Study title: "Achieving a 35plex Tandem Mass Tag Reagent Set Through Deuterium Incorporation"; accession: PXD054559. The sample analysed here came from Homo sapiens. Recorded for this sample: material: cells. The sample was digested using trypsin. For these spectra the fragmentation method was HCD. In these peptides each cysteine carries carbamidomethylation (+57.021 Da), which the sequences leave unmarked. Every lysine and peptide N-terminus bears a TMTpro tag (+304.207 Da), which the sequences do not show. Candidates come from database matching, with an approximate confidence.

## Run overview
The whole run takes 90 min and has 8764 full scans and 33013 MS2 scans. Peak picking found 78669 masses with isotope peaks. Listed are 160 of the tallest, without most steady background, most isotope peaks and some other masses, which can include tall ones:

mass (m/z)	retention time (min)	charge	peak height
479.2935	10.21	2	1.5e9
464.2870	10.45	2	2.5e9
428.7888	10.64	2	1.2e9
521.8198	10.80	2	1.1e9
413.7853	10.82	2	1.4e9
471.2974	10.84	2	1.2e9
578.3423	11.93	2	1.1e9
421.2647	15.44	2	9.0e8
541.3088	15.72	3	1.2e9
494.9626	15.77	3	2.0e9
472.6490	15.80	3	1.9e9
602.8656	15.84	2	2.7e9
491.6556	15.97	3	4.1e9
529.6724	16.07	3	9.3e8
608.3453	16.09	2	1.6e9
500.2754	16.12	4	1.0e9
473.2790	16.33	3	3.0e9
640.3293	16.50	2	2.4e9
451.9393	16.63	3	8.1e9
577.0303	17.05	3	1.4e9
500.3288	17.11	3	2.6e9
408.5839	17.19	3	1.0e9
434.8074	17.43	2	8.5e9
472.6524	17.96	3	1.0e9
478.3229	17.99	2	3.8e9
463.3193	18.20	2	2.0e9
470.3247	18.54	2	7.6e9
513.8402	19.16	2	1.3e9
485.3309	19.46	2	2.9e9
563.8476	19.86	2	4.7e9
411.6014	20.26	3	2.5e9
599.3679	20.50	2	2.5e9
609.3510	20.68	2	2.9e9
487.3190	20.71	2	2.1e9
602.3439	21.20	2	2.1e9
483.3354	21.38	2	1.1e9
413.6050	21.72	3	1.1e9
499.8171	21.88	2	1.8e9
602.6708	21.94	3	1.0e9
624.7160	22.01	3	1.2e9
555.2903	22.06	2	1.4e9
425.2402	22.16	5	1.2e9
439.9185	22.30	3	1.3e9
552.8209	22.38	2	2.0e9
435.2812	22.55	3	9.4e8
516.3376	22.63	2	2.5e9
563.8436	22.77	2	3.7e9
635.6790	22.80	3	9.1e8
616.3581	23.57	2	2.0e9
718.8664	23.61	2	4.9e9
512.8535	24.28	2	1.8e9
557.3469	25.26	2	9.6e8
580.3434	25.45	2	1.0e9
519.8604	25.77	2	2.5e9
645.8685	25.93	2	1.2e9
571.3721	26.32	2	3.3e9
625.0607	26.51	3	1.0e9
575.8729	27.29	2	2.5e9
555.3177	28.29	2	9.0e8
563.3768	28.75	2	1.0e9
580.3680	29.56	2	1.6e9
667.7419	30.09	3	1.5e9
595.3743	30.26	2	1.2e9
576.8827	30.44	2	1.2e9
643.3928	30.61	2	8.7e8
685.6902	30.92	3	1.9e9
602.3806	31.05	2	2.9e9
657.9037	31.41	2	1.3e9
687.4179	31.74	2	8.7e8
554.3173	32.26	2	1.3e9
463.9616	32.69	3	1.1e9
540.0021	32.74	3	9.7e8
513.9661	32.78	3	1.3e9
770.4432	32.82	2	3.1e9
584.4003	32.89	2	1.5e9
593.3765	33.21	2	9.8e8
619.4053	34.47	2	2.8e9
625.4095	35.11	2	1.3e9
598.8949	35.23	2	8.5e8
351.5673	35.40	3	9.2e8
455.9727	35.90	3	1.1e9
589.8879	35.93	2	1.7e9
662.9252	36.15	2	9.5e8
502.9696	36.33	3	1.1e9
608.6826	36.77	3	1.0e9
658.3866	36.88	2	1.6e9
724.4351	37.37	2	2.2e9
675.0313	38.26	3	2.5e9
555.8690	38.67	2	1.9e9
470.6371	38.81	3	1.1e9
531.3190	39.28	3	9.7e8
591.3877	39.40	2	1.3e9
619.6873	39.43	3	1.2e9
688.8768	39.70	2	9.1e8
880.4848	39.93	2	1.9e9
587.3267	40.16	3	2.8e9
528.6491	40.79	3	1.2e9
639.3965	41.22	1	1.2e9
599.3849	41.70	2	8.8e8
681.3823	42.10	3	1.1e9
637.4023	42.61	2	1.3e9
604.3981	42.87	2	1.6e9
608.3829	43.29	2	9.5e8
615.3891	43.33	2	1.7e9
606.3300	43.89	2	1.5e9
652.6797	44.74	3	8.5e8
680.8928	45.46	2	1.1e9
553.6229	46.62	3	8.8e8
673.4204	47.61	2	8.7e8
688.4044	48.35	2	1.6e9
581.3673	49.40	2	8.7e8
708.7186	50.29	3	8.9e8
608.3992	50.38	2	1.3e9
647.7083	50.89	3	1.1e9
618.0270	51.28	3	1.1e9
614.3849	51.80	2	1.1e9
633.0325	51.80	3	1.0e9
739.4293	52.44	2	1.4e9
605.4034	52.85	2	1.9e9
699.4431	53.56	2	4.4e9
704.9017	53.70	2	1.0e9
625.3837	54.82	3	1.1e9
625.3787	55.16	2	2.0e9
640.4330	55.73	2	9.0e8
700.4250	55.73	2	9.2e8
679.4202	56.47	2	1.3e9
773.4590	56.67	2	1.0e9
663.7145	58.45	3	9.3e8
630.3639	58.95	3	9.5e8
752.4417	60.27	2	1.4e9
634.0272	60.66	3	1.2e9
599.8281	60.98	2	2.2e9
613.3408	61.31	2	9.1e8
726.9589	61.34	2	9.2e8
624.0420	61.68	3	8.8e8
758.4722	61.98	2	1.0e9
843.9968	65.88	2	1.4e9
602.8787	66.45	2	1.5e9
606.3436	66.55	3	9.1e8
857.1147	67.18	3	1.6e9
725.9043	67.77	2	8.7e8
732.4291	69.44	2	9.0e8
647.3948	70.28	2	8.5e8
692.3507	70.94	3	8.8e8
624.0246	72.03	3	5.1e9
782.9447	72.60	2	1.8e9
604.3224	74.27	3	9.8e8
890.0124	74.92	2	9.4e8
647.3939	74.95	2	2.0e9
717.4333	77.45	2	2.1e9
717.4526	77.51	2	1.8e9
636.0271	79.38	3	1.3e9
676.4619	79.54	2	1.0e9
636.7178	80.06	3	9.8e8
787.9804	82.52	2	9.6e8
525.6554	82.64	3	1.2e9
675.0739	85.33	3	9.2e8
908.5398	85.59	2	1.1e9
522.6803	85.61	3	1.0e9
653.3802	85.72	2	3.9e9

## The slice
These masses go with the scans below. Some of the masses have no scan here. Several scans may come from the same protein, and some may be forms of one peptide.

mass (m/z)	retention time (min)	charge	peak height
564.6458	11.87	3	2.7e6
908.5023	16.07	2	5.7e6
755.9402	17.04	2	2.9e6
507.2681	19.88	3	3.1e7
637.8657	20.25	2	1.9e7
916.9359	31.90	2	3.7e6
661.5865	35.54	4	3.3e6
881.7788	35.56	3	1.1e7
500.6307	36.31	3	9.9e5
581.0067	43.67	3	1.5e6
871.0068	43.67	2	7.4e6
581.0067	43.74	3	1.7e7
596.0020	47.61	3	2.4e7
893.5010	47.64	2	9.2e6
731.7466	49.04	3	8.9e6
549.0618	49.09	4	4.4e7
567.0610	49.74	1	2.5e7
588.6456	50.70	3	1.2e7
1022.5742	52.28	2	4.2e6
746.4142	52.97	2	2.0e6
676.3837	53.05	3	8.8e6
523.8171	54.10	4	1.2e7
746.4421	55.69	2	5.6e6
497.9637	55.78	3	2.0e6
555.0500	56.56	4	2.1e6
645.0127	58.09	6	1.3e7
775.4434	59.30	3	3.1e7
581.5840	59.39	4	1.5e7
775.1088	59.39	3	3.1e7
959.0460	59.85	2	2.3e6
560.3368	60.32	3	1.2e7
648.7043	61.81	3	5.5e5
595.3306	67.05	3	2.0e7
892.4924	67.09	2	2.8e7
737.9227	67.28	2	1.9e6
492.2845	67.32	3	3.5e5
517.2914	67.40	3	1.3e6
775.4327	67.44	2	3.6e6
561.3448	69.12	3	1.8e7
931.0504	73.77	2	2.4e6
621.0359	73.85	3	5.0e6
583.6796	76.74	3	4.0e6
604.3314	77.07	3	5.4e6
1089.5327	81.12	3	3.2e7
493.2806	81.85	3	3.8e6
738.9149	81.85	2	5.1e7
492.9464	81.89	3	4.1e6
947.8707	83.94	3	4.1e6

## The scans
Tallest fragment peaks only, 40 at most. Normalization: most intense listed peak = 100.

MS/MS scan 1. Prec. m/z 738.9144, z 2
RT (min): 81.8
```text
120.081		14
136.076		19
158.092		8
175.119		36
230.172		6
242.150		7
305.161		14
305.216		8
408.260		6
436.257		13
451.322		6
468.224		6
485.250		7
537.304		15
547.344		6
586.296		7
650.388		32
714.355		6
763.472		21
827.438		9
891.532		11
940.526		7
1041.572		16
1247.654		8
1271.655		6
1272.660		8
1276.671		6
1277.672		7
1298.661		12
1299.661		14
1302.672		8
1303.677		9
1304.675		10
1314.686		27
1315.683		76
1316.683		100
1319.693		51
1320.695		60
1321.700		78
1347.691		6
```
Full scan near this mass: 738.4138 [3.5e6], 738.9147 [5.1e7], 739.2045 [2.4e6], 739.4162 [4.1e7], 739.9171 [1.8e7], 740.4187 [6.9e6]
Suggested sequence: MTILQTYFR, 99%
Protein: V-type proton ATPase subunit G 1 (ATP6V1G1, O75348)
Peaks accounted for:
- 120.081: imm. F
- 136.076: imm. Y
- 158.092: y1-NH3
- 175.119: y1
- 305.161: y2-NH3
- 305.216: cleaved tag
- 408.260: a1
- 436.257: b1
- 468.224: y3-NH3
- 485.250: y3
- 537.304: b2
- 586.296: y4
- 650.388: b3
- 714.355: y5
- 763.472: b4
- 827.438: y6
- 891.532: b5
- 940.526: y7
- 1041.572: y8

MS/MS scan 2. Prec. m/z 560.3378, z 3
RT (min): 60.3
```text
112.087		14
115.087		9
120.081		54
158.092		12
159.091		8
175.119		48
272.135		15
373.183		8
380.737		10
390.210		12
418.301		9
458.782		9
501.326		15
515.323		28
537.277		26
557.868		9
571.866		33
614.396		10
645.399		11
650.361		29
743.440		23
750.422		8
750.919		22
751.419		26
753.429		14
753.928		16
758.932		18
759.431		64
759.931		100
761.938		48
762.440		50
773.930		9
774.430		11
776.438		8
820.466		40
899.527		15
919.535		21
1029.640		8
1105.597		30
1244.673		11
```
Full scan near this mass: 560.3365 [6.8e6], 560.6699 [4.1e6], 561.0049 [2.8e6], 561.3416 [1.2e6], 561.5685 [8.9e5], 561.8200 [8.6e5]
Suggested sequence: LRGEVGLLFTNR, 99%
Protein: mRNA turnover protein 4 homolog (MRTO4, Q9UKD2)
Peaks accounted for:
- 112.087: imm. R-NH3
- 120.081: imm. F
- 158.092: y1-NH3
- 175.119: y1
- 272.135: y2-NH3
- 373.183: y3-NH3
- 380.737: b4²⁺
- 390.210: y3
- 418.301: b1
- 458.782: b6²⁺
- 515.323: b7²⁺
- 537.277: y4
- 571.866: b8²⁺
- 614.396: b3-NH3
- 645.399: b9²⁺
- 650.361: y5
- 743.440: b4-NH3
- 820.466: y7
- 899.527: b6-NH3
- 919.535: y8
- 1029.640: b7
- 1105.597: y10
- 1244.673: y11-NH3

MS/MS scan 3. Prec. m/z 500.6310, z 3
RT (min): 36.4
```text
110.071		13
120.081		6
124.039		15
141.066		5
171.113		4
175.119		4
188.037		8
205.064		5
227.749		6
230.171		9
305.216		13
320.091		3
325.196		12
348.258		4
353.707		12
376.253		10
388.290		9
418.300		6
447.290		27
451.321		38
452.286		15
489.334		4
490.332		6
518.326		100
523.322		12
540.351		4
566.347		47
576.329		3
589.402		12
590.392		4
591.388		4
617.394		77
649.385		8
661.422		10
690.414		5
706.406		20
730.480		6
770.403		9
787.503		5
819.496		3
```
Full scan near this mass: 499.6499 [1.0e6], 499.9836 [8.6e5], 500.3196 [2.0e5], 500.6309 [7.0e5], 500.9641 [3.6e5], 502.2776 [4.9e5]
Suggested sequence: AAAVLGM[+15.9949]DK, 99%
Protein: Huntingtin (HTT, P42858)
Peaks accounted for:
- 171.113: AV internal
- 205.064: GM[+15.9949] internal
- 305.216: cleaved tag
- 320.091: GM[+15.9949]D internal
- 348.258: a1
- 376.253: b1
- 447.290: b2
- 451.321: y1
- 490.332: a3
- 518.326: b3
- 566.347: y2
- 589.402: a4
- 617.394: b4
- 649.385: y3-CH4SO
- 706.406: y4-CH4SO
- 730.480: b5
- 770.403: y4
- 787.503: b6
- 819.496: y5-CH4SO

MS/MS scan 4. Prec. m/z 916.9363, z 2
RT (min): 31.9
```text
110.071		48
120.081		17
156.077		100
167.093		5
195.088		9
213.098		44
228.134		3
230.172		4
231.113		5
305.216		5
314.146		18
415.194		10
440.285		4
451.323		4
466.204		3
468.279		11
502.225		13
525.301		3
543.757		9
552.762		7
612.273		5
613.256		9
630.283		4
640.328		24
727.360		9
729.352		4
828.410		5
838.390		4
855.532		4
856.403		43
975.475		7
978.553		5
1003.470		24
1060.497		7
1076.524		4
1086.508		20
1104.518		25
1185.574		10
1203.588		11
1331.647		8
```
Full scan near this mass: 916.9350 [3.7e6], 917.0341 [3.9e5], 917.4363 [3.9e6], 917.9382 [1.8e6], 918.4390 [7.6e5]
Suggested sequence: YGDSEFTVQSTTGH, 99%
Protein: Heterogeneous nuclear ribonucleoprotein F (HNRNPF, P52597)
Peaks accounted for:
- 110.071: imm. H
- 120.081: imm. F
- 156.077: y1
- 195.088: y2-H2O
- 213.098: y2
- 228.134: VQ internal
- 305.216: cleaved tag
- 314.146: y3
- 415.194: y4
- 440.285: a1
- 468.279: b1
- 502.225: y5
- 525.301: b2
- 612.273: y6-H2O
- 613.256: y6-NH3
- 630.283: y6
- 640.328: b3
- 727.360: b4
- 729.352: y7
- 828.410: a5
- 838.390: b5-H2O
- 856.403: b5
- 975.475: a6
- 1003.470: b6
- 1076.524: a7
- 1086.508: b7-H2O
- 1104.518: b7
- 1185.574: b8-H2O
- 1203.588: b8
- 1331.647: b9

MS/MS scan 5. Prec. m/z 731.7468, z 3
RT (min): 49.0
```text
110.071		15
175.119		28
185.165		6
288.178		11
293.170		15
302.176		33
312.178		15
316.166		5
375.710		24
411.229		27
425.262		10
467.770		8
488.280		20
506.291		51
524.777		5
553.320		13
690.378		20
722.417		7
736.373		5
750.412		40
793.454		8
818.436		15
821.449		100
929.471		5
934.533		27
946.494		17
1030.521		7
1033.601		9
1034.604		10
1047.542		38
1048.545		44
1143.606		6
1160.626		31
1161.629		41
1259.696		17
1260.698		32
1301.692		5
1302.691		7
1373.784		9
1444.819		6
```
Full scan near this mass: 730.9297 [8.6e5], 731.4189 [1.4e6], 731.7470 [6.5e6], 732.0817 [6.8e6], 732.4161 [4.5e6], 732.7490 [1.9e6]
Suggested sequence: GGSPFAIVITQQHQIHR, 99%
Protein: Nuclear receptor coactivator 5 (NCOA5, Q9HCD5)
Peaks accounted for:
- 110.071: imm. H
- 175.119: y1
- 312.178: y2
- 316.166: PFA internal
- 425.262: y3
- 488.280: b3-H2O
- 506.291: b3
- 553.320: y4
- 690.378: y5
- 722.417: y12²⁺
- 750.412: b5
- 793.454: a6
- 818.436: y6
- 821.449: b6
- 929.471: y7-NH3
- 934.533: b7
- 946.494: y7
- 1030.521: y8-NH3
- 1033.601: b8
- 1034.604: b8 M+1
- 1047.542: y8
- 1048.545: y8 M+1
- 1143.606: y9-NH3
- 1160.626: y9
- 1161.629: y9 M+1
- 1259.696: y10

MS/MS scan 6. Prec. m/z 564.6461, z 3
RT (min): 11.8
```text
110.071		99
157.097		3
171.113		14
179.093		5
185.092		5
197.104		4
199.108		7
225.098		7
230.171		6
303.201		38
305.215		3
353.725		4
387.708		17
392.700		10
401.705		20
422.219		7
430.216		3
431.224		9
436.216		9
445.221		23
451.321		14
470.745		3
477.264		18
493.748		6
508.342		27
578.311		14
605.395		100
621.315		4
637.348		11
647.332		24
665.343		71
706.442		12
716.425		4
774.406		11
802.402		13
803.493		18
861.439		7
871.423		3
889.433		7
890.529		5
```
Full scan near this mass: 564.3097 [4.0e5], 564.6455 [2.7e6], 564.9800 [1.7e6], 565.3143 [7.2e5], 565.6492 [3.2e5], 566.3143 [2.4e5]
Suggested sequence: GDTSHSPTPGK, 99%
Protein: CTTNBP2 N-terminal-like protein (CTTNBP2NL, Q9P2B4)
Peaks accounted for:
- 110.071: imm. H
- 157.097: SP-CO internal
- 171.113: PT-CO internal
- 185.092: SP internal
- 197.104: SH-CO internal
- 199.108: PT internal
- 225.098: SH internal
- 303.201: y3²⁺
- 305.215: cleaved tag
- 353.725: y4²⁺
- 392.700: b5-H2O²⁺
- 401.705: b5²⁺
- 436.216: b6-H2O²⁺
- 445.221: b6²⁺
- 451.321: y1
- 477.264: b2
- 493.748: b7²⁺
- 508.342: y2
- 578.311: b3
- 605.395: y3
- 621.315: b10²⁺
- 637.348: a4
- 647.332: b4-H2O
- 665.343: b4
- 706.442: y4
- 774.406: a5
- 802.402: b5
- 803.493: y5
- 861.439: a6
- 871.423: b6-H2O
- 889.433: b6
- 890.529: y6

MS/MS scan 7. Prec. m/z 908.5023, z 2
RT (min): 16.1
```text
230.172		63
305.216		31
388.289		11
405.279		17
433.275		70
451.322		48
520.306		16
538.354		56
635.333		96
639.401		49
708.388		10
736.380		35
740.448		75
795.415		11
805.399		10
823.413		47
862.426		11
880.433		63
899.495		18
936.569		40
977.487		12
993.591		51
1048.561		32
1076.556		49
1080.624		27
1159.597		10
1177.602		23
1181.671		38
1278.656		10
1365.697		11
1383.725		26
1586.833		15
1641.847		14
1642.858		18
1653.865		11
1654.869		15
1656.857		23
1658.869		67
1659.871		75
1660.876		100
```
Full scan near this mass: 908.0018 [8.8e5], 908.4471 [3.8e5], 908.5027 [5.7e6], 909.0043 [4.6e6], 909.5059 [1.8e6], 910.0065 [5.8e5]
Suggested sequence: QSDTSGPVTTSK, 99%
Protein: Huntingtin (HTT, P42858)
Peaks accounted for:
- 305.216: cleaved tag
- 405.279: a1
- 433.275: b1
- 451.322: y1
- 520.306: b2
- 538.354: y2
- 635.333: b3
- 639.401: y3
- 708.388: a4
- 736.380: b4
- 740.448: y4
- 795.415: a5
- 805.399: b5-H2O
- 823.413: b5
- 862.426: b6-H2O
- 880.433: b6
- 899.495: prec-H2O²⁺
- 936.569: y6
- 977.487: b7
- 993.591: y7
- 1048.561: a8
- 1076.556: b8
- 1080.624: y8
- 1159.597: b9-H2O
- 1177.602: b9
- 1181.671: y9
- 1278.656: b10
- 1383.725: y11

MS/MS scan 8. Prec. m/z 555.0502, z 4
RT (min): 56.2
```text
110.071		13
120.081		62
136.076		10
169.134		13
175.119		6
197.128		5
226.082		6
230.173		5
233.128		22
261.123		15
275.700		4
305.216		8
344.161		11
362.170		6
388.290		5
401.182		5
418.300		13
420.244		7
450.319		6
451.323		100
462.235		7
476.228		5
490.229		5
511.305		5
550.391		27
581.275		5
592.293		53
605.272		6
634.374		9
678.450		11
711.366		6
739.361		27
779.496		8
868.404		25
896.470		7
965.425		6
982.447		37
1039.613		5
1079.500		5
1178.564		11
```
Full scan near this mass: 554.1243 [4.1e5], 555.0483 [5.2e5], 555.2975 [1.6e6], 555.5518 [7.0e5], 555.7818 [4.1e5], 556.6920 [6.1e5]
Suggested sequence: DGDFENPVPYTGAVK, 99%
Protein: Endoplasmic reticulum resident protein 29 (ERP29, P30040)
Peaks accounted for:
- 120.081: imm. F
- 136.076: imm. Y
- 169.134: PV-CO internal
- 197.128: PV internal
- 233.128: PY-CO internal
- 261.123: PY internal
- 275.700: y2²⁺
- 305.216: cleaved tag
- 344.161: PYT-H2O internal
- 362.170: PYT internal
- 420.244: b1
- 451.323: y1
- 490.229: PYTGA internal
- 511.305: y7-H2O²⁺
- 550.391: y2
- 592.293: b3
- 678.450: y4
- 711.366: a4
- 739.361: b4
- 779.496: y5
- 868.404: b5
- 965.425: b6-NH3
- 982.447: b6
- 1039.613: y7
- 1079.500: b7
- 1178.564: b8

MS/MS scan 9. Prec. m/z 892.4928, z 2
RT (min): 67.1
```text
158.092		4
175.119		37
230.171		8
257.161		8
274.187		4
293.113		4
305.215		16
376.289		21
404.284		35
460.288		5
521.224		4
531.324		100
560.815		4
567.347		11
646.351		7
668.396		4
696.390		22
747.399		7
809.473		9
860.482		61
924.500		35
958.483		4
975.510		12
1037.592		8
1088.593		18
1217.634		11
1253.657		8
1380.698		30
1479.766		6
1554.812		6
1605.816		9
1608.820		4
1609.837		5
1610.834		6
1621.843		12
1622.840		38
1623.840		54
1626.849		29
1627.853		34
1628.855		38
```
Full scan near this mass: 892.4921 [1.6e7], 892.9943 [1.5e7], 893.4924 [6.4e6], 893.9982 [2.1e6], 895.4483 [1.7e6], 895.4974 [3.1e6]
Suggested sequence: VYEIDITDASVVR, 99%
Protein: WD repeat-containing protein 70 (WDR70, Q9NW82)
Peaks accounted for:
- 158.092: y1-NH3
- 175.119: y1
- 257.161: y2-NH3
- 274.187: y2
- 293.113: YE internal
- 305.215: cleaved tag
- 376.289: a1
- 404.284: b1
- 460.288: y4
- 521.224: YEID internal
- 531.324: y5
- 567.347: b2
- 646.351: y6
- 668.396: a3
- 696.390: b3
- 747.399: y7
- 809.473: b4
- 860.482: y8
- 924.500: b5
- 958.483: y9-NH3
- 975.510: y9
- 1037.592: b6
- 1088.593: y10
- 1217.634: y11
- 1253.657: b8
- 1380.698: y12

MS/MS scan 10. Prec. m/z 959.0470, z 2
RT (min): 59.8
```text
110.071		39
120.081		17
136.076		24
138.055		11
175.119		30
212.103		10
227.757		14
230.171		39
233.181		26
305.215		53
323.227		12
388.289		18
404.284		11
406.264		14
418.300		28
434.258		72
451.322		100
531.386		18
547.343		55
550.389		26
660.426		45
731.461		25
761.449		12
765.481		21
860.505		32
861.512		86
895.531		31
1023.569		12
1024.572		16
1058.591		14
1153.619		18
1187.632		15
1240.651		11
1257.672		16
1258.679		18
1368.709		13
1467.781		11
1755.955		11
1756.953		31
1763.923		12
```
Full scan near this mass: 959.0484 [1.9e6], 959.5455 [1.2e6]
Suggested sequence: EIIAEYESQVK, 98%
Protein: SLIT-ROBO Rho GTPase-activating protein 1 (SRGAP1, Q7Z6B7)
Peaks accounted for:
- 136.076: imm. Y
- 305.215: cleaved tag
- 406.264: a1
- 434.258: b1
- 451.322: y1
- 547.343: b2
- 550.389: y2
- 660.426: b3
- 731.461: b4
- 765.481: y4
- 860.505: b5
- 1023.569: b6
- 1240.651: y8-NH3
- 1257.672: y8
- 1258.679: y8 M+1

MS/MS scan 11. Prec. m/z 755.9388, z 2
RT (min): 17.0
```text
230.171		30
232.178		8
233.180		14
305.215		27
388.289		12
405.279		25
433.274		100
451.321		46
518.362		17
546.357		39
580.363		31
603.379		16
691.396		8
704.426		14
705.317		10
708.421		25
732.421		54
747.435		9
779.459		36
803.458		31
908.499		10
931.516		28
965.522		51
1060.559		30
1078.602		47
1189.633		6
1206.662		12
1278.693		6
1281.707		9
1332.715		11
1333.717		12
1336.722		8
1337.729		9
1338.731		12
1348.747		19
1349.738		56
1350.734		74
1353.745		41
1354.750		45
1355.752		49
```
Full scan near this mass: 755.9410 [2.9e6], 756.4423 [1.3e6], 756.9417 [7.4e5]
Suggested sequence: QIGEAQEK, 99%
Protein: All trans-polyprenyl-diphosphate synthase PDSS2 (PDSS2, Q86YH6)
Peaks accounted for:
- 305.215: cleaved tag
- 405.279: a1
- 433.274: b1
- 451.321: y1
- 518.362: a2
- 546.357: b2
- 580.363: y2
- 603.379: b3
- 691.396: y3-NH3
- 704.426: a4
- 708.421: y3
- 732.421: b4
- 779.459: y4
- 803.458: b5
- 908.499: y5
- 931.516: b6
- 965.522: y6
- 1060.559: b7
- 1078.602: y7

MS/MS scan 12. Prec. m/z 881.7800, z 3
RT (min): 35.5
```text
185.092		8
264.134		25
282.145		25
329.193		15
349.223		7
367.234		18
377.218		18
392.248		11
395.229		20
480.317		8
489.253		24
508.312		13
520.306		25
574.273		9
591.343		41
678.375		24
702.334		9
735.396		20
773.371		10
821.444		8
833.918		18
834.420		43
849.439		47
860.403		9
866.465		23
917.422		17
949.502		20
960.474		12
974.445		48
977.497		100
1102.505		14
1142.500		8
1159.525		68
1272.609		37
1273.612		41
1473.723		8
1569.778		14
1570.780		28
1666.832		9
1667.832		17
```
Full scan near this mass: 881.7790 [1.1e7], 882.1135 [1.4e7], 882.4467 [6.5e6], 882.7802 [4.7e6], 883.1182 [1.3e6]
Suggested sequence: SQASGNQPPSILGQGGSAQNMGPR, 99%
Protein: Nuclear receptor coactivator 5 (NCOA5, Q9HCD5)
Peaks accounted for:
- 185.092: PS internal
- 264.134: PPS-H2O internal
- 282.145: PPS internal
- 329.193: y3
- 392.248: b1
- 395.229: PPSI internal
- 508.312: PPSIL internal
- 520.306: b2
- 574.273: y5
- 591.343: b3
- 678.375: b4
- 702.334: y6
- 735.396: b5
- 773.371: y7
- 821.444: a6
- 833.918: y17²⁺
- 849.439: b6
- 860.403: y8
- 917.422: y9
- 949.502: a7
- 960.474: b7-NH3
- 974.445: y10
- 977.497: b7
- 1102.505: y11
- 1142.500: y12-NH3
- 1159.525: y12
- 1272.609: y13
- 1273.612: y13 M+1
- 1569.778: y16
- 1666.832: y17
- 1667.832: y17 M+1

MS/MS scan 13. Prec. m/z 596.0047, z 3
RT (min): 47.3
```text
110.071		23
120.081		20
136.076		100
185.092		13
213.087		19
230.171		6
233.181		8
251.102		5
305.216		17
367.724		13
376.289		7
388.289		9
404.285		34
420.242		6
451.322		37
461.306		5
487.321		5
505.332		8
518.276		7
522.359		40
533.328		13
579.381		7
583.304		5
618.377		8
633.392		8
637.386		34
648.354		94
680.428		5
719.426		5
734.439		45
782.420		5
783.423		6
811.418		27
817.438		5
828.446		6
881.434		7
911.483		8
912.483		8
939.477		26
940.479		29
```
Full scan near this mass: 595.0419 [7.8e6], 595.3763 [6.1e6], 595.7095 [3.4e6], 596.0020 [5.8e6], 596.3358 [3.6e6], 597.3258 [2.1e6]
Suggested sequence: VEDYQLPDAK, 99%
Protein: Protein mono-ADP-ribosyltransferase PARP4 (PARP4, Q9UKK3)
Peaks accounted for:
- 136.076: imm. Y
- 185.092: PD-CO internal
- 213.087: PD internal
- 305.216: cleaved tag
- 367.724: y4²⁺
- 376.289: a1
- 404.285: b1
- 451.322: y1
- 505.332: a2
- 522.359: y2
- 533.328: b2
- 637.386: y3
- 648.354: b3
- 734.439: y4
- 783.423: a4
- 811.418: b4
- 911.483: a5
- 912.483: a5 M+1
- 939.477: b5
- 940.479: b5 M+1

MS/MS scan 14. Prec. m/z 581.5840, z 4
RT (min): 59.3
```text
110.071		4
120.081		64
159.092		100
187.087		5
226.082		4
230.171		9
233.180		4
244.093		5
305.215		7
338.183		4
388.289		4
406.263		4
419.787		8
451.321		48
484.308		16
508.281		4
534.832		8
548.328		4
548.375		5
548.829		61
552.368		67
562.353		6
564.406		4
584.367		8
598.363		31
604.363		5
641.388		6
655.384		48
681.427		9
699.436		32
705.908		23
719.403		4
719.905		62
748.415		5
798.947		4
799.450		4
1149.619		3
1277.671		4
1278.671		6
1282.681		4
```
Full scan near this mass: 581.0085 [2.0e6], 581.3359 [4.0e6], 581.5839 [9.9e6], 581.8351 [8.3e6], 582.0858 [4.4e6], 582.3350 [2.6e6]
Suggested sequence: TKEEVNEWFTK, 99%
Protein: mRNA turnover protein 4 homolog (MRTO4, Q9UKD2)
Peaks accounted for:
- 120.081: imm. F
- 159.092: imm. W
- 226.082: NE-H2O internal
- 244.093: NE internal
- 305.215: cleaved tag
- 406.263: b1
- 419.787: b2²⁺
- 451.321: y1
- 484.308: b3²⁺
- 548.829: b4²⁺
- 552.368: y2
- 562.353: KE internal
- 598.363: b5²⁺
- 655.384: b6²⁺
- 681.427: y3-H2O
- 699.436: y3
- 719.905: b7²⁺

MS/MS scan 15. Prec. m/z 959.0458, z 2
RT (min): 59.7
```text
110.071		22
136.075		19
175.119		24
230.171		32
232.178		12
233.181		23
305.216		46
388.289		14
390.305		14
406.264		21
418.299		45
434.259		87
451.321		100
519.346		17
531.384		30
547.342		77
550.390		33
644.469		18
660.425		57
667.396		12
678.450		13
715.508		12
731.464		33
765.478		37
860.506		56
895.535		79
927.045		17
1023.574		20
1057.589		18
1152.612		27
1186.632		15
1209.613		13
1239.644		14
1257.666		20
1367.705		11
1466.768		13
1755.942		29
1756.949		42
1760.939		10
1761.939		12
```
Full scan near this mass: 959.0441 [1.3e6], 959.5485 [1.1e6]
The same precursor as scan 10 and at about the same time. Recurring here: that scan's b3, b4, b5, b6, y1, y2, y4 and y8.
Suggested sequence: EIIAEYESQVK, 99%
Protein: SLIT-ROBO Rho GTPase-activating protein 1 (SRGAP1, Q7Z6B7)
Peaks accounted for:
- 136.075: imm. Y
- 305.216: cleaved tag
- 406.264: a1
- 434.259: b1
- 451.321: y1
- 519.346: a2
- 547.342: b2
- 550.390: y2
- 660.425: b3
- 678.450: y3
- 731.464: b4
- 765.478: y4
- 860.506: b5
- 1023.574: b6
- 1057.589: y6
- 1152.612: b7
- 1186.632: y7
- 1239.644: b8
- 1257.666: y8
- 1367.705: b9
- 1466.768: b10

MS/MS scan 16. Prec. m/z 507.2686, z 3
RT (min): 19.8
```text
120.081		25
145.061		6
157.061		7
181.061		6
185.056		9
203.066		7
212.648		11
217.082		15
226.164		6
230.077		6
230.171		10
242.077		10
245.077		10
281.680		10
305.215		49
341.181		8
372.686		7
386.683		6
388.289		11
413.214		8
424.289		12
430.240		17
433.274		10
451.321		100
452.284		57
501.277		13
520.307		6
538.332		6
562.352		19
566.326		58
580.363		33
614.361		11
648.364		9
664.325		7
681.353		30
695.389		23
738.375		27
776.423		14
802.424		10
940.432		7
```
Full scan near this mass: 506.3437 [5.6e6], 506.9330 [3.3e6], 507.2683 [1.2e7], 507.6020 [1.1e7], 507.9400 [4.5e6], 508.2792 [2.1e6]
Suggested sequence: FNDGSDEK, 99%
Protein: ATP synthase F(1) complex subunit alpha, mitochondrial (ATP5F1A, P25705)
Peaks accounted for:
- 120.081: imm. F
- 145.061: GS internal
- 185.056: SD-H2O internal
- 203.066: SD internal
- 217.082: DE-CO internal
- 226.164: y1²⁺
- 230.077: ND internal
- 245.077: DE internal
- 281.680: y2-H2O²⁺
- 305.215: cleaved tag
- 424.289: a1
- 451.321: y1
- 452.284: b1
- 538.332: a2
- 562.352: y2-H2O
- 566.326: b2
- 580.363: y2
- 664.325: b3-NH3
- 681.353: b3
- 695.389: y3
- 738.375: b4
- 940.432: b6

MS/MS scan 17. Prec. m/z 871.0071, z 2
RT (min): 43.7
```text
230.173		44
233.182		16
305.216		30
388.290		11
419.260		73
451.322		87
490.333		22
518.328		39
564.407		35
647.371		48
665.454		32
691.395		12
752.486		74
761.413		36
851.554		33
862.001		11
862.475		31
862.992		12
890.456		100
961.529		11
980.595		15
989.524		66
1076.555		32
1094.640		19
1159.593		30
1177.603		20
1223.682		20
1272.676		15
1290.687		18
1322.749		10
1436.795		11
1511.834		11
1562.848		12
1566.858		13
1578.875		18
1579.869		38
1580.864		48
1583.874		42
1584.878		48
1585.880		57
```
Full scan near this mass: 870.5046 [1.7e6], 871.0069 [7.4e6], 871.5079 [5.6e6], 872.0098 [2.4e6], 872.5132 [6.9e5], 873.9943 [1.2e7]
Suggested sequence: NVENEVSTLK, 99%
Protein: Rho-associated protein kinase 1 (ROCK1, Q13464)
Peaks accounted for:
- 305.216: cleaved tag
- 419.260: b1
- 451.322: y1
- 490.333: a2
- 518.328: b2
- 564.407: y2
- 647.371: b3
- 665.454: y3
- 752.486: y4
- 761.413: b4
- 851.554: y5
- 862.001: prec-H2O²⁺
- 890.456: b5
- 961.529: a6
- 980.595: y6
- 989.524: b6
- 1076.555: b7
- 1094.640: y7
- 1159.593: b8-H2O
- 1177.603: b8
- 1223.682: y8
- 1272.676: b9-H2O
- 1290.687: b9
- 1322.749: y9

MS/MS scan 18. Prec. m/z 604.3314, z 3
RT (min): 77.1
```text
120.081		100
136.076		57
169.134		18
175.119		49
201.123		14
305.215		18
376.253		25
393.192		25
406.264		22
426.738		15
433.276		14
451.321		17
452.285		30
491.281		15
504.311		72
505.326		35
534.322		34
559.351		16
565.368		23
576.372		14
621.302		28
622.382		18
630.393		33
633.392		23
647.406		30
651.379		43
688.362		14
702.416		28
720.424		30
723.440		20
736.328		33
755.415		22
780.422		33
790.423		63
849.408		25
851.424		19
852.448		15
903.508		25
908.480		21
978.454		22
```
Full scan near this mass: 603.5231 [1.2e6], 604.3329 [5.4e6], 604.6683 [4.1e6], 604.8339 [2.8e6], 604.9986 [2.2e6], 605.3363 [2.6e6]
Suggested sequence: AQFEQLCASLLAR, 98%
Protein: Heat shock 70 kDa protein 4L (HSPA4L, O95757)
Peaks accounted for:
- 120.081: imm. F
- 175.119: y1
- 201.123: SL internal
- 305.215: cleaved tag
- 376.253: b1
- 504.311: b2
- 559.351: y5
- 630.393: y6
- 651.379: b3
- 780.422: b4
- 790.423: y7
- 903.508: y8
- 908.480: b5

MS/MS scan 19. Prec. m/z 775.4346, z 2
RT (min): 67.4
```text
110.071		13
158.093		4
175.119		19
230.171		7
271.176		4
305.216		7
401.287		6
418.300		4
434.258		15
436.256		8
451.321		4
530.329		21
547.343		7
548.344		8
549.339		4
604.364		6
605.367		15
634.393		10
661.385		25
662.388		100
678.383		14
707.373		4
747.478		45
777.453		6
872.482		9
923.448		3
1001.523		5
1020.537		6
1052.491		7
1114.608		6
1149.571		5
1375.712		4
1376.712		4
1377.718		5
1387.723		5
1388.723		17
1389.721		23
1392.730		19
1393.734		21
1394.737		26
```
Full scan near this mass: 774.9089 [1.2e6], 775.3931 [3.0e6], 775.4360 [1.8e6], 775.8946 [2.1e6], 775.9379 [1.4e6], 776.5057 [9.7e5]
Suggested sequence: MIEVQDELLR, 99%
Protein: Centromere protein U (CENPU, Q71F23)
Peaks accounted for:
- 158.093: y1-NH3
- 175.119: y1
- 271.176: y2-NH3
- 305.216: cleaved tag
- 401.287: y3
- 436.256: b1
- 530.329: y4
- 549.339: b2
- 678.383: b3
- 777.453: b4
- 872.482: y7
- 1001.523: y8
- 1020.537: b6
- 1114.608: y9
- 1149.571: b7

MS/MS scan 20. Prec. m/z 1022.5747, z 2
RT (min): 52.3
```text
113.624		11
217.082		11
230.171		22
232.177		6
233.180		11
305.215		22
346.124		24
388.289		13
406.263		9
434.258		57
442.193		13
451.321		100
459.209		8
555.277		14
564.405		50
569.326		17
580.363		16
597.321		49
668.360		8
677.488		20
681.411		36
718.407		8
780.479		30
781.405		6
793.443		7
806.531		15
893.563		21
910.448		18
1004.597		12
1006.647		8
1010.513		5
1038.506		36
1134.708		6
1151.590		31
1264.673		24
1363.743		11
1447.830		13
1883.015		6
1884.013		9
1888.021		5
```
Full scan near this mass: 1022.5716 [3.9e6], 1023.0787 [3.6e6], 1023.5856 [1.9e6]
Suggested sequence: EYPSEQIIVTEK, 99%
Protein: DET1- and DDB1-associated protein 1 (DDA1, Q9BW61)
Peaks accounted for:
- 217.082: SE internal
- 305.215: cleaved tag
- 406.263: a1
- 434.258: b1
- 442.193: PSEQ internal
- 451.321: y1
- 555.277: PSEQI internal
- 569.326: a2
- 580.363: y2
- 597.321: b2
- 668.360: PSEQII internal
- 681.411: y3
- 780.479: y4
- 781.405: b4
- 893.563: y5
- 910.448: b5
- 1006.647: y6
- 1010.513: a6
- 1038.506: b6
- 1134.708: y7
- 1151.590: b7
- 1264.673: b8
- 1363.743: b9
- 1447.830: y10

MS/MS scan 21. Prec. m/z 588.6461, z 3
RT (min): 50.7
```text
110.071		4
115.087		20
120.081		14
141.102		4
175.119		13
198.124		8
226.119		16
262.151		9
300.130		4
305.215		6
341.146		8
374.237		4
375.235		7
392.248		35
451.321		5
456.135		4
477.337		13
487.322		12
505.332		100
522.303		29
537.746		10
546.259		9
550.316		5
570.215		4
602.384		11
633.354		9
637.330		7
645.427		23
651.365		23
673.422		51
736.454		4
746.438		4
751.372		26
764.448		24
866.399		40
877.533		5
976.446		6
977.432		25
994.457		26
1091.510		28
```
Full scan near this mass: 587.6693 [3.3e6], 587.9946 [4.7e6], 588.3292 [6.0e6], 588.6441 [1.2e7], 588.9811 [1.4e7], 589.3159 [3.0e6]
Suggested sequence: SLPAPQDNDFLSR, 99%
Protein: Receptor-interacting serine/threonine-protein kinase 2 (RIPK2, O43353)
Peaks accounted for:
- 120.081: imm. F
- 175.119: y1
- 198.124: PQ-CO internal
- 226.119: PQ internal
- 262.151: y2
- 305.215: cleaved tag
- 341.146: PQD internal
- 375.235: y3
- 392.248: b1
- 477.337: a2
- 487.322: b2-H2O
- 505.332: b2
- 522.303: y4
- 537.746: y9-NH3²⁺
- 546.259: y9²⁺
- 570.215: PQDND internal
- 602.384: b3
- 637.330: y5
- 645.427: a4
- 673.422: b4
- 751.372: y6
- 866.399: y7
- 976.446: y8-H2O
- 977.432: y8-NH3
- 994.457: y8
- 1091.510: y9

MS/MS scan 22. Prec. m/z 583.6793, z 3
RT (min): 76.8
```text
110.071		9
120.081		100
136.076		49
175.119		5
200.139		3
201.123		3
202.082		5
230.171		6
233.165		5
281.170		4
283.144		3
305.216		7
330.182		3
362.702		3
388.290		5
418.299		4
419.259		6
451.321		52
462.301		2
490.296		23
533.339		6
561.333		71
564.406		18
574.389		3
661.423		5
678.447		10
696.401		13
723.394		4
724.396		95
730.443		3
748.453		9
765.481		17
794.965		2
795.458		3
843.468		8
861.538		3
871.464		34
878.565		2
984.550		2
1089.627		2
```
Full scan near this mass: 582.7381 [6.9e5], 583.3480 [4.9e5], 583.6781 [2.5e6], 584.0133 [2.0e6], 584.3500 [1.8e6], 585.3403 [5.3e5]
Suggested sequence: NAAYFLSNLK, 99%
Protein: Centromere protein U (CENPU, Q71F23)
Peaks accounted for:
- 120.081: imm. F
- 136.076: imm. Y
- 201.123: LS internal
- 202.082: SN internal
- 305.216: cleaved tag
- 419.259: b1
- 451.321: y1
- 462.301: a2
- 490.296: b2
- 533.339: a3
- 561.333: b3
- 564.406: y2
- 661.423: y3-NH3
- 678.447: y3
- 696.401: a4
- 724.396: b4
- 748.453: y4-NH3
- 765.481: y4
- 843.468: a5
- 861.538: y5-NH3
- 871.464: b5
- 878.565: y5
- 984.550: b6

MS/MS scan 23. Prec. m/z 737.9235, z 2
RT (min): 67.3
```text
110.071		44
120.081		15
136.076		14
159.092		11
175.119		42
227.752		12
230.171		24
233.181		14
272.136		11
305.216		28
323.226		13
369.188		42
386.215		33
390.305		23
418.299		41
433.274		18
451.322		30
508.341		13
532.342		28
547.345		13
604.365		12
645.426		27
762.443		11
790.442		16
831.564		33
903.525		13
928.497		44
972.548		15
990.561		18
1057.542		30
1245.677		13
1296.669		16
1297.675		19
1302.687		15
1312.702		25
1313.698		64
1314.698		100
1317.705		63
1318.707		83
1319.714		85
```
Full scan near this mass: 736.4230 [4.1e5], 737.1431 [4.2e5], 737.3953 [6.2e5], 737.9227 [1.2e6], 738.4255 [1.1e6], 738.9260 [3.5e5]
Suggested sequence: IEGWLSVPNR, 99%
Protein: Rho-associated protein kinase 1 (ROCK1, Q13464)
Peaks accounted for:
- 159.092: imm. W
- 175.119: y1
- 272.136: y2-NH3
- 305.216: cleaved tag
- 369.188: y3-NH3
- 386.215: y3
- 390.305: a1
- 418.299: b1
- 547.345: b2
- 604.365: b3
- 762.443: a4
- 790.442: b4
- 903.525: b5
- 928.497: y8
- 972.548: b6-H2O
- 990.561: b6
- 1057.542: y9

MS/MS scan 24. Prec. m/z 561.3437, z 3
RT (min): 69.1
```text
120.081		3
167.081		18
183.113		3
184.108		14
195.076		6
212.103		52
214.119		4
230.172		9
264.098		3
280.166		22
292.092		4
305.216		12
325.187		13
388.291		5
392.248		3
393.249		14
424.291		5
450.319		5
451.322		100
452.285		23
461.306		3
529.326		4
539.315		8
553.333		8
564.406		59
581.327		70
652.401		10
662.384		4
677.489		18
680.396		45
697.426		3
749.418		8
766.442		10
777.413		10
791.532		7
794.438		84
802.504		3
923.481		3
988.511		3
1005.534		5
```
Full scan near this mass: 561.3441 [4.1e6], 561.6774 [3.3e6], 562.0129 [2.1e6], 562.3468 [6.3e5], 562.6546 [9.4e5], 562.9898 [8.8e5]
Suggested sequence: FEVNPNLIK, 99%
Protein: CTP synthase 2 (CTPS2, Q9NRF8)
Peaks accounted for:
- 120.081: imm. F
- 184.108: NP-CO internal
- 212.103: NP internal
- 214.119: VN internal
- 305.216: cleaved tag
- 325.187: PNL internal
- 424.291: a1
- 451.322: y1
- 452.285: b1
- 553.333: a2
- 564.406: y2
- 581.327: b2
- 652.401: a3
- 662.384: b3-H2O
- 677.489: y3
- 680.396: b3
- 766.442: a4
- 777.413: b4-NH3
- 791.532: y4
- 794.438: b4
- 988.511: b6-NH3
- 1005.534: b6

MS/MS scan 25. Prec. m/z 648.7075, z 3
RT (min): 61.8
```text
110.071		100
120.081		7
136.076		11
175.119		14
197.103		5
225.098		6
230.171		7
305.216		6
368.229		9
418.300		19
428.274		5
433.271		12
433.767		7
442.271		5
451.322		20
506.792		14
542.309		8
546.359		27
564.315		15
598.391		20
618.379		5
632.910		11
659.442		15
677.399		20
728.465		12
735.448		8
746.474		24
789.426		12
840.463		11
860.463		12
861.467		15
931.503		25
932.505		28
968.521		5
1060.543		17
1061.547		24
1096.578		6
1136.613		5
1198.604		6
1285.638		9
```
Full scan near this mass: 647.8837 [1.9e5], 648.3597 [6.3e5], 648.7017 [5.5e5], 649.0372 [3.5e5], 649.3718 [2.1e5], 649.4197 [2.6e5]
Suggested sequence: QMLYQAGLHFK, 99%
Protein: Beta-mannosidase (MANBA, O00462)
Peaks accounted for:
- 110.071: imm. H
- 120.081: imm. F
- 136.076: imm. Y
- 305.216: cleaved tag
- 368.229: y3²⁺
- 433.271: b1
- 451.322: y1
- 564.315: b2
- 598.391: y2
- 677.399: b3
- 735.448: y3
- 840.463: b4
- 968.521: b5
- 1096.578: b7

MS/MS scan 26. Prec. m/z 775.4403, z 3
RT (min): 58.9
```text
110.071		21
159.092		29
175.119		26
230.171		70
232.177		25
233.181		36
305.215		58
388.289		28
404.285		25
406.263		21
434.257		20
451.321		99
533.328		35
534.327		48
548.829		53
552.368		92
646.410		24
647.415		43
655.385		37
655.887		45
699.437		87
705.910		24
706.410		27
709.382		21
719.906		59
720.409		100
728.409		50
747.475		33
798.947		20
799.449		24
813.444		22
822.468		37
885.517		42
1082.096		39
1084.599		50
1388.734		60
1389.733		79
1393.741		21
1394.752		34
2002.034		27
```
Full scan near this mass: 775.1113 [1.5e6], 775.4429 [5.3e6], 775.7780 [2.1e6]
Relative to scan 14, the neutral mass is about 0.99 Da heavier. Shared peaks include scan 14's b1, b4²⁺, y1, y2 and y3. Shifted by that mass, divided by the ion's charge: scan 14's b6²⁺ to 655.887, b7²⁺ to 720.409.
Suggested sequence: TKEEVN[+0.9840]EWFTK, 50%; alternatively TKEEVNEWFTK as its M+1 isotope, 45%
A deamidated peptide is hard to tell from a heavier isotope of the unmodified one.
Protein: mRNA turnover protein 4 homolog (MRTO4, Q9UKD2)
Peaks accounted for, taking the likeliest candidate:
- 159.092: imm. W
- 305.215: cleaved tag
- 406.263: b1
- 434.257: y4-H2O²⁺
- 451.321: y1
- 548.829: b4²⁺
- 552.368: y2
- 655.887: b6²⁺
- 699.437: y3
- 720.409: b7²⁺
- 813.444: b8²⁺
- 885.517: y4

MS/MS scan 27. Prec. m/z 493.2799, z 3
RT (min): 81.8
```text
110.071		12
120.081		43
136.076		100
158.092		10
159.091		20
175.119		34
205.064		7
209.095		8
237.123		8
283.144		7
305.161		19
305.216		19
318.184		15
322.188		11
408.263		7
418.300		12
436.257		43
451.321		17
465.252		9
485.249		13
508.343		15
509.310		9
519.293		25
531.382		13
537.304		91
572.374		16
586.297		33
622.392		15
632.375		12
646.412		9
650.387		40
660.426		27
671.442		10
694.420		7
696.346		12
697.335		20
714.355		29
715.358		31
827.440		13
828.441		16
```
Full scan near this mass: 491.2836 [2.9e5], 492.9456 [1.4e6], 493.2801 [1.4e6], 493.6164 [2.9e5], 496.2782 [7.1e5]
Suggested sequence: MTILQTYFR as its M+1 isotope, 99%
Protein: V-type proton ATPase subunit G 1 (ATP6V1G1, O75348)
Peaks accounted for:
- 120.081: imm. F
- 136.076: imm. Y
- 158.092: y1-NH3
- 175.119: y1
- 305.161: y2-NH3
- 305.216: cleaved tag
- 322.188: y2
- 408.263: a1
- 436.257: b1
- 485.249: y3
- 509.310: a2
- 519.293: b2-H2O
- 537.304: b2
- 586.297: y4
- 622.392: a3
- 632.375: b3-H2O
- 650.387: b3
- 696.346: y5-H2O
- 697.335: y5-NH3
- 714.355: y5
- 715.358: y5 M+1
- 827.440: y6
- 828.441: y6 M+1

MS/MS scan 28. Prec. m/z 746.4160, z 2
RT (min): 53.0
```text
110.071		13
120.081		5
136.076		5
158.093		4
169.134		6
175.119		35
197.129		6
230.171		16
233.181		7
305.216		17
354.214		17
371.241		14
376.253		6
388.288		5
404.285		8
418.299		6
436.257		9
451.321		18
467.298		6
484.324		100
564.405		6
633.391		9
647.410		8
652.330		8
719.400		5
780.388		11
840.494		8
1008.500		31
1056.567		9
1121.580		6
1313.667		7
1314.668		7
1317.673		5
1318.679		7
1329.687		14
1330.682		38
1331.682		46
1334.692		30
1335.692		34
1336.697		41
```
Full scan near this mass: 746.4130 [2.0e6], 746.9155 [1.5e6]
Suggested sequence: MSEQLDLPVR, 99%
Protein: Importin-7 (IPO7, O95373)
Peaks accounted for:
- 158.093: y1-NH3
- 169.134: PV-CO internal
- 175.119: y1
- 197.129: PV internal
- 305.216: cleaved tag
- 354.214: y3-NH3
- 371.241: y3
- 436.257: b1
- 467.298: y4-NH3
- 484.324: y4
- 652.330: b3
- 780.388: b4
- 840.494: y7
- 1008.500: b6
- 1056.567: y9
- 1121.580: b7

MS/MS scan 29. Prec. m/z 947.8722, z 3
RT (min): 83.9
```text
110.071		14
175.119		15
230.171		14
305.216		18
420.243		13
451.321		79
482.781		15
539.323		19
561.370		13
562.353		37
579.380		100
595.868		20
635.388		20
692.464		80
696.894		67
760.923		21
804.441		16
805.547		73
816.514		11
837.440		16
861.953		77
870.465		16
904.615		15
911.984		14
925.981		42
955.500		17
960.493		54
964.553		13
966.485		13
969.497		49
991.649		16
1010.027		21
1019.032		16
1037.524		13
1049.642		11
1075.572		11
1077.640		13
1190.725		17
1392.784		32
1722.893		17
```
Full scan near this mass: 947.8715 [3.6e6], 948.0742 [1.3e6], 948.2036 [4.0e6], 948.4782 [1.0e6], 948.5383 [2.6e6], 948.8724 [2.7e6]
Suggested sequence: DRFIQLLSDQSDQSVLIQK, 99%
Protein: Importin-7 (IPO7, O95373)
Peaks accounted for:
- 305.216: cleaved tag
- 420.243: b1
- 451.321: y1
- 482.781: b5²⁺
- 539.323: b6²⁺
- 561.370: y2-H2O
- 562.353: y2-NH3
- 579.380: y2
- 595.868: b7²⁺
- 692.464: y3
- 696.894: b9²⁺
- 760.923: b10²⁺
- 804.441: b11²⁺
- 805.547: y4
- 861.953: b12²⁺
- 904.615: y5
- 925.981: b13²⁺
- 960.493: b14-H2O²⁺
- 964.553: b5
- 969.497: b14²⁺
- 991.649: y6
- 1010.027: b15-H2O²⁺
- 1019.032: b15²⁺
- 1049.642: a6
- 1075.572: b16²⁺
- 1077.640: b6
- 1190.725: b7
- 1392.784: b9
- 1722.893: b12

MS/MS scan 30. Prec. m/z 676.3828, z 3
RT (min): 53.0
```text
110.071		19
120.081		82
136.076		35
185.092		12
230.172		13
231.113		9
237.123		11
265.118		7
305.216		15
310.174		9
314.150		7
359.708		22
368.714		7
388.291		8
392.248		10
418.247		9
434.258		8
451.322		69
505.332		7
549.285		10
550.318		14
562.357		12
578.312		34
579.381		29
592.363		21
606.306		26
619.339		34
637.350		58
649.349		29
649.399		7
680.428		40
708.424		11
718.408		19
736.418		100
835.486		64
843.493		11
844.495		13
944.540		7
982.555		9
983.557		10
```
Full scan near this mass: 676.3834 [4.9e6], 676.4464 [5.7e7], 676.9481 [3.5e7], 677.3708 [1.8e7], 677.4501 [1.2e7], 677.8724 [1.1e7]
Suggested sequence: SSASVVFTTYTQK, 99%
Protein: Golgi to ER traffic protein 4 homolog (GET4, Q7L5D6)
Peaks accounted for:
- 120.081: imm. F
- 136.076: imm. Y
- 237.123: TY-CO internal
- 265.118: TY internal
- 305.216: cleaved tag
- 392.248: b1
- 451.322: y1
- 550.318: b3
- 562.357: y2-NH3
- 579.381: y2
- 619.339: b4-H2O
- 637.350: b4
- 680.428: y3
- 708.424: a5
- 718.408: b5-H2O
- 736.418: b5
- 835.486: b6
- 843.493: y4
- 944.540: y5
- 982.555: b7
- 983.557: b7 M+1

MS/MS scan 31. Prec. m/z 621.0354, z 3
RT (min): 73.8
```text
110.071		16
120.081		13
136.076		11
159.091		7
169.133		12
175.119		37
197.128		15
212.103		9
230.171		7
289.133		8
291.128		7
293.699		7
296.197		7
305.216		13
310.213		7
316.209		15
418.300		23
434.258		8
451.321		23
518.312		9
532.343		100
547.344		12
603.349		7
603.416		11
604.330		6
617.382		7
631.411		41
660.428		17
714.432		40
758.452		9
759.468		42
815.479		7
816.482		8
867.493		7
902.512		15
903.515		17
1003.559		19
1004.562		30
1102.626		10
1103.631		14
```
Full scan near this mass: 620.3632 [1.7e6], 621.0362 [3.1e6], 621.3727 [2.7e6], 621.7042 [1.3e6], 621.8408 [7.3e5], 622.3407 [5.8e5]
Suggested sequence: LNVQVTSTPVIVMR, 99%
Protein: PAS domain-containing serine/threonine-protein kinase (PASK, Q96RG2)
Peaks accounted for:
- 169.133: PV-CO internal
- 175.119: y1
- 197.128: PV internal
- 289.133: y2-NH3
- 305.216: cleaved tag
- 310.213: PVI internal
- 418.300: b1
- 518.312: y4
- 532.343: b2
- 603.416: a3
- 617.382: y5
- 631.411: b3
- 714.432: y6
- 759.468: b4
- 815.479: y7
- 902.512: y8
- 1003.559: y9
- 1102.626: y10
- 1103.631: y10 M+1

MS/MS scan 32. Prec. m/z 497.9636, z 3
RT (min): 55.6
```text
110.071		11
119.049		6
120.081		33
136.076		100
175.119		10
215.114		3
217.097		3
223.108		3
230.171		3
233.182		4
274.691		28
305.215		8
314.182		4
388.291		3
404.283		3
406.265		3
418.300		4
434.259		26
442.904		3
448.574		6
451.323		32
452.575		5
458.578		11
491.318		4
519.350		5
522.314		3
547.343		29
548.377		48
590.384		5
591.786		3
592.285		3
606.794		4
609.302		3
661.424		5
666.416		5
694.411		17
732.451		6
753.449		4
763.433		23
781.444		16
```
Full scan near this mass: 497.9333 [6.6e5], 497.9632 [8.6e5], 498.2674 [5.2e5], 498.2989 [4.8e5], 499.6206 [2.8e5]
Suggested sequence: ELFSYPK, 98%
Protein: Protein mono-ADP-ribosyltransferase PARP4 (PARP4, Q9UKK3)
Peaks accounted for:
- 120.081: imm. F
- 136.076: imm. Y
- 274.691: y2²⁺
- 305.215: cleaved tag
- 406.265: a1
- 434.259: b1
- 451.323: y1
- 519.350: a2
- 547.343: b2
- 548.377: y2
- 666.416: a3
- 694.411: b3
- 753.449: a4
- 763.433: b4-H2O
- 781.444: b4

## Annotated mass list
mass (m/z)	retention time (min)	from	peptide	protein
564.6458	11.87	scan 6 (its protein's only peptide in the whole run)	GDTSHSPTPGK	CTTNBP2NL (rests on one peptide)
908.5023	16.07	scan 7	QSDTSGPVTTSK	HTT
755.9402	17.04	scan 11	QIGEAQEK	PDSS2
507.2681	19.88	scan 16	FNDGSDEK	ATP5F1A
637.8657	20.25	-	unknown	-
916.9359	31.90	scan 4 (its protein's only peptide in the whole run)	YGDSEFTVQSTTGH	HNRNPF (rests on one peptide)
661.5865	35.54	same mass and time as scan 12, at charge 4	SQASGNQPPSILGQGGSAQNMGPR	NCOA5
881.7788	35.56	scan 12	SQASGNQPPSILGQGGSAQNMGPR	NCOA5
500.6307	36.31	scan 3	AAAVLGM[+15.9949]DK	HTT
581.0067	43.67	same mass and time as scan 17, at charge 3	NVENEVSTLK	ROCK1
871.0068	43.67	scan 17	NVENEVSTLK	ROCK1
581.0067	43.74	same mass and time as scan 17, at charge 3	NVENEVSTLK	ROCK1
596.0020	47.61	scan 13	VEDYQLPDAK	PARP4
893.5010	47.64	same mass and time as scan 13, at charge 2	VEDYQLPDAK	PARP4
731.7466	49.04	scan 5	GGSPFAIVITQQHQIHR	NCOA5
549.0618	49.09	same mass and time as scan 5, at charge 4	GGSPFAIVITQQHQIHR	NCOA5
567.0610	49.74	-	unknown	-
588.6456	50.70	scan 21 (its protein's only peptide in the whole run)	SLPAPQDNDFLSR	RIPK2 (rests on one peptide)
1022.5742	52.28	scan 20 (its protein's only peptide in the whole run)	EYPSEQIIVTEK	DDA1 (rests on one peptide)
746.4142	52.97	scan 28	MSEQLDLPVR	IPO7
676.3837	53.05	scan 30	SSASVVFTTYTQK	GET4
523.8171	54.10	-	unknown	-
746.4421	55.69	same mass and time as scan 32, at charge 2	ELFSYPK	PARP4
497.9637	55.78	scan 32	ELFSYPK	PARP4
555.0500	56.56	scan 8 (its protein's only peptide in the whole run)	DGDFENPVPYTGAVK	ERP29 (rests on one peptide)
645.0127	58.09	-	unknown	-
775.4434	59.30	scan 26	TKEEVN[+0.9840]EWFTK (uncertain)	MRTO4
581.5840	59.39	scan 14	TKEEVNEWFTK	MRTO4
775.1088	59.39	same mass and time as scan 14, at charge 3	TKEEVNEWFTK	MRTO4
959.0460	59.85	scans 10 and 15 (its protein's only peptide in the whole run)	EIIAEYESQVK	SRGAP1 (rests on one peptide)
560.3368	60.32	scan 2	LRGEVGLLFTNR	MRTO4
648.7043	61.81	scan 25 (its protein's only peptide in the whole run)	QMLYQAGLHFK	MANBA (rests on one peptide)
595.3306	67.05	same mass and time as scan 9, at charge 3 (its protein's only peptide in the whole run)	VYEIDITDASVVR	WDR70 (rests on one peptide)
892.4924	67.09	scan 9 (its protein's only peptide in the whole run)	VYEIDITDASVVR	WDR70 (rests on one peptide)
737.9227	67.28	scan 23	IEGWLSVPNR	ROCK1
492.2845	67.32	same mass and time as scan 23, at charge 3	IEGWLSVPNR	ROCK1
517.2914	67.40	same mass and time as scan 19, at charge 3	MIEVQDELLR	CENPU
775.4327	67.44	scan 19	MIEVQDELLR	CENPU
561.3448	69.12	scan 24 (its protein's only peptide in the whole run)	FEVNPNLIK	CTPS2 (rests on one peptide)
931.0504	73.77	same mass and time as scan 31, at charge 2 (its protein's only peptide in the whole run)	LNVQVTSTPVIVMR	PASK (rests on one peptide)
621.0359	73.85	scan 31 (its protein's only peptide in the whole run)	LNVQVTSTPVIVMR	PASK (rests on one peptide)
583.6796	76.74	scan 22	NAAYFLSNLK	CENPU
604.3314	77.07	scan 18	AQFEQLCASLLAR	HSPA4L
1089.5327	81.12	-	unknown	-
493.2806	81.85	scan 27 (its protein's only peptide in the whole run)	MTILQTYFR as its M+1 isotope	ATP6V1G1 (rests on one peptide)
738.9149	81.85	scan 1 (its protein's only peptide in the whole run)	MTILQTYFR	ATP6V1G1 (rests on one peptide)
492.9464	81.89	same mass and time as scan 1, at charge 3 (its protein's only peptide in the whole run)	MTILQTYFR	ATP6V1G1 (rests on one peptide)
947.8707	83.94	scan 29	DRFIQLLSDQSDQSVLIQK	IPO7

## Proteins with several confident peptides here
- Scans 2, 14 and 26: 2 peptides of mRNA turnover protein 4 homolog (MRTO4, Q9UKD2). These scans cover residues 96-118 of its 239 residues.
- Scans 3 and 7: 2 peptides of Huntingtin (HTT, P42858). These scans cover residues 1212-1223 and 2749-2757 of its 3142 residues.
- Scans 5 and 12: 2 peptides of Nuclear receptor coactivator 5 (NCOA5, Q9HCD5). These scans cover residues 248-264 and 477-500 of its 579 residues.
- Scans 13 and 32: 2 peptides of Protein mono-ADP-ribosyltransferase PARP4 (PARP4, Q9UKK3). These scans cover residues 595-604 and 923-929 of its 1724 residues.
- Scans 17 and 23: 2 peptides of Rho-associated protein kinase 1 (ROCK1, Q13464). These scans cover residues 511-520 and 1121-1130 of its 1354 residues.
- Scans 19 and 22: 2 peptides of Centromere protein U (CENPU, Q71F23). These scans cover residues 320-329 and 353-362 of its 418 residues.
- Scans 28 and 29: 2 peptides of Importin-7 (IPO7, O95373). These scans cover residues 44-53 and 183-201 of its 1038 residues.